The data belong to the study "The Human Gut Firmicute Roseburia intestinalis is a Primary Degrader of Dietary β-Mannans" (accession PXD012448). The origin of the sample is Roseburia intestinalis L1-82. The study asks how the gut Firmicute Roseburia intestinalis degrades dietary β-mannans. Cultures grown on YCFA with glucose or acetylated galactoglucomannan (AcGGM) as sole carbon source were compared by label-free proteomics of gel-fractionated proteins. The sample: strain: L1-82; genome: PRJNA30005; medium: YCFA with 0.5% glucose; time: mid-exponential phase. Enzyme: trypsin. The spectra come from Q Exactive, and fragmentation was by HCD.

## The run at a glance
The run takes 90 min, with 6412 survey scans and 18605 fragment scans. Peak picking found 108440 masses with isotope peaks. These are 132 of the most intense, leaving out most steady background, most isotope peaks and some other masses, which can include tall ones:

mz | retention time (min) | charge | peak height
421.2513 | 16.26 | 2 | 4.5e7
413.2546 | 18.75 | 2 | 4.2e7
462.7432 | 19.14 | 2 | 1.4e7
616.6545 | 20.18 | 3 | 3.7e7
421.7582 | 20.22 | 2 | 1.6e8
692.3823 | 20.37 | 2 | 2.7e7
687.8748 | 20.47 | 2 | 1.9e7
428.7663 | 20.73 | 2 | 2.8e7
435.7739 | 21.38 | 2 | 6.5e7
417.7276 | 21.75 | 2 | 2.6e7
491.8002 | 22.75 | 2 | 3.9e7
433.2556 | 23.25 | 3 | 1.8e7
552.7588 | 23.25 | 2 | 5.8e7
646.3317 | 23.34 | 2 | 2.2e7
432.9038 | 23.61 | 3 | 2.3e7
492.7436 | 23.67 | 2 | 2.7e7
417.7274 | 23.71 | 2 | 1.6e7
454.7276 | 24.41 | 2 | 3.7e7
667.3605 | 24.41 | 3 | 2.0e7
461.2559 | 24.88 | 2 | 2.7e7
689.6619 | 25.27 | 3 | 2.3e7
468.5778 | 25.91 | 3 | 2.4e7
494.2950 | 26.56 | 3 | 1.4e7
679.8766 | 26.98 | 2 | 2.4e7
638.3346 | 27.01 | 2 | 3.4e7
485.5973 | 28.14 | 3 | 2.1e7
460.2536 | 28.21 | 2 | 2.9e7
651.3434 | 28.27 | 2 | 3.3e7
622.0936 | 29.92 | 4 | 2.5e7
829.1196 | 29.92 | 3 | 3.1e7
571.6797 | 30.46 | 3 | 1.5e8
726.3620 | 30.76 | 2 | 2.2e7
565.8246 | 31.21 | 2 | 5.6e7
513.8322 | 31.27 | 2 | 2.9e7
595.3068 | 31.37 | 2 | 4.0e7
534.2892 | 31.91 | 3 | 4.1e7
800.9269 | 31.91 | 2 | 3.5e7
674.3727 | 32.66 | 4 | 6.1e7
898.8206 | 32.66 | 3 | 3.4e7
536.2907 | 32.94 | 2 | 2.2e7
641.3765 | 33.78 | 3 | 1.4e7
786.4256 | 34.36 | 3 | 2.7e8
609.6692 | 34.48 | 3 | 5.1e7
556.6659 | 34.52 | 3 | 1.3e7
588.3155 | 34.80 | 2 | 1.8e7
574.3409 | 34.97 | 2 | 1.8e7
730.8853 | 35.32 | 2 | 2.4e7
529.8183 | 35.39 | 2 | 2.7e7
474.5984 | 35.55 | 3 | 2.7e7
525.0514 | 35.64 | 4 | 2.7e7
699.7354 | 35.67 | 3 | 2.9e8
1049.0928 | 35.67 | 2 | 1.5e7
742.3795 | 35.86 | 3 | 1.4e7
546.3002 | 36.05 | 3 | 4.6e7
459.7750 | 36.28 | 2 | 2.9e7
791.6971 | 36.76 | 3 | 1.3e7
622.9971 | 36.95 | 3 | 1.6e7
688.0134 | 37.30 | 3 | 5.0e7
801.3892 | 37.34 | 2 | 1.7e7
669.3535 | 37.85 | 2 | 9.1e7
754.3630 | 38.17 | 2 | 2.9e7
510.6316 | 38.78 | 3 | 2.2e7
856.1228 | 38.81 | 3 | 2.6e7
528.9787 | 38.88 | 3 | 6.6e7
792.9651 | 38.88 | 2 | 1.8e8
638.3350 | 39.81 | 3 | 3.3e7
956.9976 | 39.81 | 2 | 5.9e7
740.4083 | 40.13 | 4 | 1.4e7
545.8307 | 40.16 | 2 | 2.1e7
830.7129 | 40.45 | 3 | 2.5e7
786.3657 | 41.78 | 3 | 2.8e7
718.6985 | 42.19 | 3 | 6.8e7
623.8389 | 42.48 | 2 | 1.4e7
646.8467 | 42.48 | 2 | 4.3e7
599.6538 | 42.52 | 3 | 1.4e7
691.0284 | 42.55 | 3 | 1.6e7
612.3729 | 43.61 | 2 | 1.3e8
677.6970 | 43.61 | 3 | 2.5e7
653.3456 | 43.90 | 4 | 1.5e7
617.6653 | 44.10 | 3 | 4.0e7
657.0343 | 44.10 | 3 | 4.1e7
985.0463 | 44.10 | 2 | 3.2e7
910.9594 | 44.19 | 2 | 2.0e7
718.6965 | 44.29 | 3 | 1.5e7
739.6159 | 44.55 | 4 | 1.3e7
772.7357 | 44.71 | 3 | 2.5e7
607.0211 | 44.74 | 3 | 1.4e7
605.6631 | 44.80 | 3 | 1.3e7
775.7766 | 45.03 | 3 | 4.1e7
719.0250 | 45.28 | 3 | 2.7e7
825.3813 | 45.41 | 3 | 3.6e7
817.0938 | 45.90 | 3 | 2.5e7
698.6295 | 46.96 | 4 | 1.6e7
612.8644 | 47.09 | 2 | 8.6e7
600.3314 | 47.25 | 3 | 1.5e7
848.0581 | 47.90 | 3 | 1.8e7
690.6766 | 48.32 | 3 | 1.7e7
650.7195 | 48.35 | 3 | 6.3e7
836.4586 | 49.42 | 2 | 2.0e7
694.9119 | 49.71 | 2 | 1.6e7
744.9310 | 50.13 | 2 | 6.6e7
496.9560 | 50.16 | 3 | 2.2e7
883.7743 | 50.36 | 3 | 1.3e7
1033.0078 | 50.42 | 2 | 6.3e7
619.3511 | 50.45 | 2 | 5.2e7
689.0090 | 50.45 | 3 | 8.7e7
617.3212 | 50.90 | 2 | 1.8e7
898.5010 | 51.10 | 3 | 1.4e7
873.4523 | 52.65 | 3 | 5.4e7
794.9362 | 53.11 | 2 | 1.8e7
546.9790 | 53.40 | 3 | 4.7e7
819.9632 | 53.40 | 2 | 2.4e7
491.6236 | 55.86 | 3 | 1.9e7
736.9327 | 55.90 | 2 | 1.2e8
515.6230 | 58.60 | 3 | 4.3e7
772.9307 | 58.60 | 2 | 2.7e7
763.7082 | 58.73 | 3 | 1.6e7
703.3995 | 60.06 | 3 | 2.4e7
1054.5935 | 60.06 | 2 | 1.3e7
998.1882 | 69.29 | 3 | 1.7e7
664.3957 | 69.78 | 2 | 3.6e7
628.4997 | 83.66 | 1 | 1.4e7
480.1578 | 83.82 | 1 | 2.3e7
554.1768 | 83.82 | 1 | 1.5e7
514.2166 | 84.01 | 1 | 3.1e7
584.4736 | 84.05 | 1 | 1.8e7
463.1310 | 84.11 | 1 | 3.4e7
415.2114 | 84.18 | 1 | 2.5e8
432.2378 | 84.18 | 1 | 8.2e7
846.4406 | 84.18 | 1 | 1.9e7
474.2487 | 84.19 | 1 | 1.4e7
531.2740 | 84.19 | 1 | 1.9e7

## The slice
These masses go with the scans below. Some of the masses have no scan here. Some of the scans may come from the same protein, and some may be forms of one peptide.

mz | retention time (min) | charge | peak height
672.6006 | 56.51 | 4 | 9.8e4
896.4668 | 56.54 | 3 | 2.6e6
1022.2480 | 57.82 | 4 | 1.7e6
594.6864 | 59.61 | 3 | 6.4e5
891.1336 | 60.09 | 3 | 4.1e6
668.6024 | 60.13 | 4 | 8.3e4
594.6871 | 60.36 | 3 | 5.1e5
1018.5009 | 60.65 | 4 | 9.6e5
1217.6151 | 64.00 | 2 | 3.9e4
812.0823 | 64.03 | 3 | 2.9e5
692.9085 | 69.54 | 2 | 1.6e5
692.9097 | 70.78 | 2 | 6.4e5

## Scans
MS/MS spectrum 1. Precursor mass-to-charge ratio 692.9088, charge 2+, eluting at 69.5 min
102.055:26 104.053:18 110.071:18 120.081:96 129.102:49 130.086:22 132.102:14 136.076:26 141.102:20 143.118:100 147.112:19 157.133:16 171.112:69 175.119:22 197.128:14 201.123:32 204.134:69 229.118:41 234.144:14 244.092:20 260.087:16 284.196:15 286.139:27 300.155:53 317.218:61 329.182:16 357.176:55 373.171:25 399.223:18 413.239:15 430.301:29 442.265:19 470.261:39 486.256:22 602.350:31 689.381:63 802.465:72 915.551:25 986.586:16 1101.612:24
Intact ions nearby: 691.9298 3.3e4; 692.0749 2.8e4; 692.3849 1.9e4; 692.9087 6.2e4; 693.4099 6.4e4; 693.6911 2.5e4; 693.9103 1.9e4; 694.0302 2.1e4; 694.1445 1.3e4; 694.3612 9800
Leading candidate: no confident match

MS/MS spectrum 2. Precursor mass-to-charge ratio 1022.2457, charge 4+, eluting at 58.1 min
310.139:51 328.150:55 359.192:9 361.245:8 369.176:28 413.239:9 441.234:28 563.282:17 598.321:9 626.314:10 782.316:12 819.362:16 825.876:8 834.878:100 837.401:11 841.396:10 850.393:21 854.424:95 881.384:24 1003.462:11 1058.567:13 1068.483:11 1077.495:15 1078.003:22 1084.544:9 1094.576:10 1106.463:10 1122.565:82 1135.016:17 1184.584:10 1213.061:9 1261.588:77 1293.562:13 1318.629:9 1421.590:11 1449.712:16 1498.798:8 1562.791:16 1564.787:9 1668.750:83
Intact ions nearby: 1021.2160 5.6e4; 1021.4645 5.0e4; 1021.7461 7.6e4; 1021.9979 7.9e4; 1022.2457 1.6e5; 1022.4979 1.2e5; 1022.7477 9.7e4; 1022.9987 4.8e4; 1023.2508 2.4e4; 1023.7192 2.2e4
Leading candidate: KIPM(ox)FNFEVPTELPGVDSGILDPRDTYADASEWETK isolated at M+2
Posterior probability: 0.90
Source protein: Phosphoenolpyruvate carboxykinase (ATP) (pckA, C7GDF5)
Interpreted peaks: 310.14 [internal PTE-H2O], 328.15 [internal PTE], 359.19 [y3-H2O], 369.18 [internal PGVD], 441.23 [internal PTEL], 563.28 [y4], 782.32 [internal PM(ox)FNFE], 825.88 [y14-H2O^2], 834.88 [y14^2], 841.40 [y23^3], 850.39 [y7], 1058.57 [b9-CH4SO], 1077.50 [y19^2], 1078.00 [y19^2 iso1], 1094.58 [a9], 1122.57 [b9], 1135.02 [y20^2], 1213.06 [y22^2], 1261.59 [y23^2], 1449.71 [b12], 1498.80 [b13-CH4SO], 1562.79 [b13], 1668.75 [y14]

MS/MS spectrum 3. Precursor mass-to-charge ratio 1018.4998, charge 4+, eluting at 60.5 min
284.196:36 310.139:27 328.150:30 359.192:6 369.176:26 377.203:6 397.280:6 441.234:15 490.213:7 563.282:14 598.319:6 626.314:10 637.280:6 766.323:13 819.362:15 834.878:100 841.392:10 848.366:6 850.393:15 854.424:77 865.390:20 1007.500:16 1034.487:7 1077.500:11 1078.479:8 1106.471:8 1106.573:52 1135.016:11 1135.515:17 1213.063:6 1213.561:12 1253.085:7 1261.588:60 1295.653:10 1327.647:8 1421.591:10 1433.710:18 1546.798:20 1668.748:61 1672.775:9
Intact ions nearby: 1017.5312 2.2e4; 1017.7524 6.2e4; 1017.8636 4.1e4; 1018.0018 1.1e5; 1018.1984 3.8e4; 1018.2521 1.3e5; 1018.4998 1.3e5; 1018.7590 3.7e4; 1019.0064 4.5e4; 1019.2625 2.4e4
Leading candidate: KIPMFNFEVPTELPGVDSGILDPRDTYADASEWETK isolated at M+3
Posterior probability: 0.90
Source protein: Phosphoenolpyruvate carboxykinase (ATP) (pckA, C7GDF5)
Interpreted peaks: 284.20 [internal GIL], 310.14 [internal PTE-H2O], 328.15 [internal PTE], 359.19 [y3-H2O], 369.18 [internal PGVD], 377.20 [y3], 441.23 [internal PTEL], 490.21 [internal PMFN], 563.28 [y4], 637.28 [internal PMFNF], 766.32 [internal PMFNFE], 834.88 [y14^2], 841.39 [y23^3], 850.39 [y7], 1007.50 [b8], 1077.50 [y19^2], 1106.57 [b9], 1135.02 [y20^2], 1135.52 [y20^2 iso1], 1213.06 [y22^2], 1213.56 [y22^2 iso1], 1261.59 [y23^2], 1433.71 [b12], 1546.80 [b13], 1668.75 [y14]

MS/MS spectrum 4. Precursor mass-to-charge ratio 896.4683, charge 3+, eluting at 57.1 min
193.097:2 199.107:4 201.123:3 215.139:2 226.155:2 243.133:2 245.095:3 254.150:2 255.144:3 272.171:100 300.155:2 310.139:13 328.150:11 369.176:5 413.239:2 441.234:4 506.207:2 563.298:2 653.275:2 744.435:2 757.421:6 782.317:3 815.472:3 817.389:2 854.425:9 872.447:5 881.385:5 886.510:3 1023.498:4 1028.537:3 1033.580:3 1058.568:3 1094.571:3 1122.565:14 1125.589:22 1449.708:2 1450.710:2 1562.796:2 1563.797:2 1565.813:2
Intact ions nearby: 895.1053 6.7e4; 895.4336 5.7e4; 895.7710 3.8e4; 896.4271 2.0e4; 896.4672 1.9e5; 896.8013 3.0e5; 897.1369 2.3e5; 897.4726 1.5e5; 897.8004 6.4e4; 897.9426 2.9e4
Leading candidate: KIPM(ox)FNFEVPTELPGVDSGILDPR
Posterior probability: 0.90
Source protein: Phosphoenolpyruvate carboxykinase (ATP) (pckA, C7GDF5)
Interpreted peaks: 199.11 [internal PT], 215.14 [internal EL-CO], 243.13 [internal EL], 245.10 [internal PM(ox)], 254.15 [internal PGV], 255.14 [y2-NH3], 272.17 [y2], 310.14 [internal PTE-H2O], 328.15 [internal PTE], 369.18 [internal PGVD], 441.23 [internal PTEL], 506.21 [internal PM(ox)FN], 563.30 [y11^2], 653.28 [internal PM(ox)FNF], 757.42 [y7], 782.32 [internal PM(ox)FNFE], 872.45 [y8], 1023.50 [b8], 1028.54 [y10], 1058.57 [b9-CH4SO], 1094.57 [a9], 1122.57 [b9], 1125.59 [y11], 1449.71 [b12], 1450.71 [b12 iso1], 1562.80 [b13], 1563.80 [b13 iso1], 1565.81 [y15]

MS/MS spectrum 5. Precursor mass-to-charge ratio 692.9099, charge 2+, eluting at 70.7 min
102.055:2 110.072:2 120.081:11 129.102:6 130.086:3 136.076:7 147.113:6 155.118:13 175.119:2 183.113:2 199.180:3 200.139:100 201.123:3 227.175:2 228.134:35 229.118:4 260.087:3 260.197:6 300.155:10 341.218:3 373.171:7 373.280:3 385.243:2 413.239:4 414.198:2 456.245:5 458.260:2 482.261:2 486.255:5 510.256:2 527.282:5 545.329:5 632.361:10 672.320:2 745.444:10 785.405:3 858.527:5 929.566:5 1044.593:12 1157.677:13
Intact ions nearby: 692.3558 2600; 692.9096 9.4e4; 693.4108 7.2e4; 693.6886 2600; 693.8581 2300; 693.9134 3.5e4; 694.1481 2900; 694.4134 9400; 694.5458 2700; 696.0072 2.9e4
Leading candidate: (cam)-GIIDAILSGDILK
Posterior probability: 0.65
Alternative assignments: none of these [0.35]
Source protein: Phosphoenolpyruvate carboxykinase (ATP) (pckA, C7GDF5), if the peptide is right
Interpreted peaks: 129.10 [y1-H2O], 130.09 [y1-NH3], 147.11 [y1], 183.11 [internal LS-H2O], 199.18 [internal II-CO], 200.14 [a2], 201.12 [internal LS], 227.18 [internal II], 228.13 [b2], 229.12 [internal ID], 260.09 [internal SGD], 260.20 [y2], 300.16 [internal IDA], 341.22 [b3], 373.17 [internal LSGD], 373.28 [y3], 385.24 [internal AILS], 413.24 [internal IIDA], 456.25 [b4], 527.28 [b5], 545.33 [y5], 632.36 [y6], 745.44 [y7], 858.53 [y8], 929.57 [y9], 1044.59 [y10], 1157.68 [y11]

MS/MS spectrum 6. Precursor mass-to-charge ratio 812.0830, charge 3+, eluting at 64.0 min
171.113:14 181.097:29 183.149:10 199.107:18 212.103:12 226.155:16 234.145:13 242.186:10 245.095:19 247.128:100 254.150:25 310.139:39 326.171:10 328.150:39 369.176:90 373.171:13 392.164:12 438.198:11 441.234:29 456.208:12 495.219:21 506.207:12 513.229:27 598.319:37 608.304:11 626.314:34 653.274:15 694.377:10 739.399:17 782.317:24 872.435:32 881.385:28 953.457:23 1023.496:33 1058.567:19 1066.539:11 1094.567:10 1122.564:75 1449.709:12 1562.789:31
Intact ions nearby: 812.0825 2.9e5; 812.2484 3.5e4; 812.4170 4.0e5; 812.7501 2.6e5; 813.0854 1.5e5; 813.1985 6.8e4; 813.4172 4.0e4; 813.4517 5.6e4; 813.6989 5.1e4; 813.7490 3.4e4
Against scan 4, this peptide measures about 253.16 Da lighter. The peaks in common include that scan's b8, b9, b12 and b13. Shifted by that mass: that scan's y11 to 872.44 (y9 here).
Leading candidate: KIPM(ox)FNFEVPTELPGVDSGILD
Posterior probability: 0.90
Source protein: Phosphoenolpyruvate carboxykinase (ATP) (pckA, C7GDF5)
Interpreted peaks: 242.19 [b2], 247.13 [y2], 254.15 [internal PGV], 310.14 [internal PTE-H2O], 326.17 [internal EVP], 328.15 [internal PTE], 369.18 [internal PGVD], 373.17 [internal DSGI], 392.16 [internal PM(ox)F], 441.23 [internal PTEL], 456.21 [internal PGVDS], 506.21 [internal PM(ox)FN], 513.23 [internal PGVDSG], 653.27 [internal PM(ox)FNF], 782.32 [internal PM(ox)FNFE], 872.44 [y9], 1023.50 [b8], 1058.57 [b9-CH4SO], 1094.57 [a9], 1122.56 [b9], 1449.71 [b12], 1562.79 [b13]

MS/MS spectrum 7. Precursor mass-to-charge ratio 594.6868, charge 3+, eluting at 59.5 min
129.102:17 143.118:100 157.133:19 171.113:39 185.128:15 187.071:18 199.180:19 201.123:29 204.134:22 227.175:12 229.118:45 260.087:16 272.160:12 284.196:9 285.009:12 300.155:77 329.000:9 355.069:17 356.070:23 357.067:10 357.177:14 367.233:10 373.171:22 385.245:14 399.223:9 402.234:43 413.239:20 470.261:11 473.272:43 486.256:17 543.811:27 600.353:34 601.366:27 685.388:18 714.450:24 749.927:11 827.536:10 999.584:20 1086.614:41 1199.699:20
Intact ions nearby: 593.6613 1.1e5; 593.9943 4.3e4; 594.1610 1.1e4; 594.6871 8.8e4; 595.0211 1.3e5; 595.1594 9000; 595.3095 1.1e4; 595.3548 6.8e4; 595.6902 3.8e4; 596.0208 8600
Leading candidate: unassigned

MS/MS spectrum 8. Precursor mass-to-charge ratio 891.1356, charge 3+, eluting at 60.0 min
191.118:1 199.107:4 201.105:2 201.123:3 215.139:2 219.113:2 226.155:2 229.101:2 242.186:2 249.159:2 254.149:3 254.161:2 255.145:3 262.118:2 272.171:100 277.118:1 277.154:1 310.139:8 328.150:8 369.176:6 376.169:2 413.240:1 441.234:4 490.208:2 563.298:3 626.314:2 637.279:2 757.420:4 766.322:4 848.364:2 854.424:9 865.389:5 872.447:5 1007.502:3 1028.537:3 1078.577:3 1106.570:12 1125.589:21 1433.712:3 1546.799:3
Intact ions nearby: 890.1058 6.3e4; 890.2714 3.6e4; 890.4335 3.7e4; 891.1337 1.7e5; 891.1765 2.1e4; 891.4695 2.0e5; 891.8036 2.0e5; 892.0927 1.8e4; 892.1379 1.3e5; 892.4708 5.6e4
Relative to scan 4, this peptide measures about 16.00 Da lighter. Shared peaks include that scan's y2, y7, y8, y10, y11 and y11^2. Moved by the same mass: that scan's b8 to 1007.50, b9 to 1106.57, b12 to 1433.71, b13 to 1546.80.
Leading candidate: KIPMFNFEVPTELPGVDSGILDPR
Posterior probability: 0.90
Source protein: Phosphoenolpyruvate carboxykinase (ATP) (pckA, C7GDF5)
Interpreted peaks: 199.11 [internal PT], 201.11 [internal PM-CO], 229.10 [internal PM], 242.19 [b2], 254.15 [internal PGV], 254.16 [y2-H2O], 255.15 [y2-NH3], 262.12 [internal FN], 272.17 [y2], 277.12 [internal FE], 310.14 [internal PTE-H2O], 328.15 [internal PTE], 369.18 [internal PGVD], 376.17 [internal PMF], 441.23 [internal PTEL], 490.21 [internal PMFN], 563.30 [y11^2], 637.28 [internal PMFNF], 757.42 [y7], 766.32 [internal PMFNFE], 872.45 [y8], 1007.50 [b8], 1028.54 [y10], 1078.58 [a9], 1106.57 [b9], 1125.59 [y11], 1433.71 [b12], 1546.80 [b13]

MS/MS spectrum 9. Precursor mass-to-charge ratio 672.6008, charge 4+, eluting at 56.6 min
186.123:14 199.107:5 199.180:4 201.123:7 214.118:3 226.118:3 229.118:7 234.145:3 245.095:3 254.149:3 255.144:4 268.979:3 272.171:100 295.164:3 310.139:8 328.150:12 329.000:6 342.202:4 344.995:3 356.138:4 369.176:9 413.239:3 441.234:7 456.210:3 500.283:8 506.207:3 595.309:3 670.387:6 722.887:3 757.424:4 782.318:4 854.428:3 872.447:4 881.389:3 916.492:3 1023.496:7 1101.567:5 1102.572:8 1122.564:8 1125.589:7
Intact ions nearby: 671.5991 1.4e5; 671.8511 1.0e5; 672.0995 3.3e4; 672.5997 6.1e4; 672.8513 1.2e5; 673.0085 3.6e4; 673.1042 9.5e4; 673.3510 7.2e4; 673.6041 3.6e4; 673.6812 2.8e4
The same neutral mass as scan 4, at another charge and at about the same time. The peaks in common include that scan's b8, b9, y2, y7, y8 and y11.
Leading candidate: KIPM(ox)FNFEVPTELPGVDSGILDPR
Posterior probability: 0.90
Source protein: Phosphoenolpyruvate carboxykinase (ATP) (pckA, C7GDF5)
Interpreted peaks: 199.11 [internal PT], 201.12 [internal EV-CO], 229.12 [internal EV], 245.10 [internal PM(ox)], 254.15 [internal PGV], 255.14 [y2-NH3], 272.17 [y2], 310.14 [internal PTE-H2O], 328.15 [internal PTE], 342.20 [internal ILD], 369.18 [internal PGVD], 441.23 [internal PTEL], 456.21 [internal PGVDS], 500.28 [y4], 506.21 [internal PM(ox)FN], 595.31 [internal PTELPG], 670.39 [y6], 757.42 [y7], 782.32 [internal PM(ox)FNFE], 854.43 [y8-H2O], 872.45 [y8], 1023.50 [b8], 1101.57 [y20^2], 1122.56 [b9], 1125.59 [y11]

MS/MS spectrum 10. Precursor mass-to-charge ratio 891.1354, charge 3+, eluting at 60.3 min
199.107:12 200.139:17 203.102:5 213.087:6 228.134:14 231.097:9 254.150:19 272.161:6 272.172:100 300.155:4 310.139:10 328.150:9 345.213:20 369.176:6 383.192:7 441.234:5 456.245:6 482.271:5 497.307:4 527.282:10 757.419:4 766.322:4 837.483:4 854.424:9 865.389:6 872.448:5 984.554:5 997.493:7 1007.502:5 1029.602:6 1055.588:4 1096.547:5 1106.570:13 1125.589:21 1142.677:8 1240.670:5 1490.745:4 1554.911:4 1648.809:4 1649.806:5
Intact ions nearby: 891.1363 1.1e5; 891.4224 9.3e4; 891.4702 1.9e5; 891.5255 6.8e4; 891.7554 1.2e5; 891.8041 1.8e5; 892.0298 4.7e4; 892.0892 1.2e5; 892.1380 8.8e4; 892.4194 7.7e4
The same precursor as scan 8 and at about the same time. Recurring here: that scan's b8, b9, y2, y7, y8 and y11.
Leading candidate: KIPMFNFEVPTELPGVDSGILDPR
Posterior probability: 0.90
Source protein: Phosphoenolpyruvate carboxykinase (ATP) (pckA, C7GDF5)
Interpreted peaks: 199.11 [internal PT], 203.10 [internal TE-CO], 213.09 [internal DP], 231.10 [internal TE], 254.15 [internal PGV], 272.17 [y2], 310.14 [internal PTE-H2O], 328.15 [internal PTE], 369.18 [internal PGVD], 441.23 [internal PTEL], 482.27 [y4-H2O], 757.42 [y7], 766.32 [internal PMFNFE], 872.45 [y8], 1007.50 [b8], 1106.57 [b9], 1125.59 [y11]

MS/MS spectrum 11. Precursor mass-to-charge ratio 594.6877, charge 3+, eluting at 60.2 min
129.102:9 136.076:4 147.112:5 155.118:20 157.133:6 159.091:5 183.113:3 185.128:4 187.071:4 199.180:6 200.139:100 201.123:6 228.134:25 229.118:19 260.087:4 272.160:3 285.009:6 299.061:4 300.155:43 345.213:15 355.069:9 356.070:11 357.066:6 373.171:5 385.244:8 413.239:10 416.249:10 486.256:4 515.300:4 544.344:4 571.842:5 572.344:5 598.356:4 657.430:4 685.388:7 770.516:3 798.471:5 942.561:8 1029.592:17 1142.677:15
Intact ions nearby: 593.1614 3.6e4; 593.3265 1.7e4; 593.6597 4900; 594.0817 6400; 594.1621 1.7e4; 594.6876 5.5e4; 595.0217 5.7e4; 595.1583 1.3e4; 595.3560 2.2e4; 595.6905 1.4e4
Leading candidate: (cam)-GIIDAILSGDILKAPTK
Posterior probability: 0.70
Alternative assignments: none of these [0.30]
Source protein: Phosphoenolpyruvate carboxykinase (ATP) (pckA, C7GDF5), if the peptide is right
Interpreted peaks: 129.10 [y1-H2O], 147.11 [y1], 157.13 [internal AI-CO], 183.11 [internal LS-H2O], 185.13 [internal AI], 187.07 [internal DA], 200.14 [a2], 201.12 [internal LS], 228.13 [b2], 229.12 [internal ID], 260.09 [internal SGD], 300.16 [internal IDA], 345.21 [y3], 373.17 [internal LSGD], 385.24 [internal AILS], 413.24 [internal IIDA], 416.25 [y4], 515.30 [y10^2], 544.34 [y5], 571.84 [y11^2], 572.34 [y11^2 iso1], 657.43 [y6], 770.52 [y7], 942.56 [y9], 1029.59 [y10], 1142.68 [y11]

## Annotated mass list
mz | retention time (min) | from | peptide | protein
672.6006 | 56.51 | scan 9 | KIPM(ox)FNFEVPTELPGVDSGILDPR | pckA
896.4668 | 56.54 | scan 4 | KIPM(ox)FNFEVPTELPGVDSGILDPR | pckA
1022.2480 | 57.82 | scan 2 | KIPM(ox)FNFEVPTELPGVDSGILDPRDTYADASEWETK isolated at M+2 | pckA
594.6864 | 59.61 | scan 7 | unknown | -
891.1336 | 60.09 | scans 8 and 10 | KIPMFNFEVPTELPGVDSGILDPR | pckA
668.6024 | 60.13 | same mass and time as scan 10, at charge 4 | KIPMFNFEVPTELPGVDSGILDPR | pckA
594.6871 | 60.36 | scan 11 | (cam)-GIIDAILSGDILKAPTK (uncertain) | pckA, if the peptide is right
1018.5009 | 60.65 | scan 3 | KIPMFNFEVPTELPGVDSGILDPRDTYADASEWETK isolated at M+3 | pckA
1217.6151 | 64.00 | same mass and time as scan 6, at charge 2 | KIPM(ox)FNFEVPTELPGVDSGILD | pckA
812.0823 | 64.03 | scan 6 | KIPM(ox)FNFEVPTELPGVDSGILD | pckA
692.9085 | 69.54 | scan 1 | unknown | -
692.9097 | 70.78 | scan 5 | (cam)-GIIDAILSGDILK (uncertain) | pckA, if the peptide is right

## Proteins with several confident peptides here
- Scans 2, 3, 4, 6, 8, 9 and 10: 3 peptides of Phosphoenolpyruvate carboxykinase (ATP) (pckA, C7GDF5). These scans cover residues 468-503 of its 534 residues. Scans 5 and 11 may belong here too.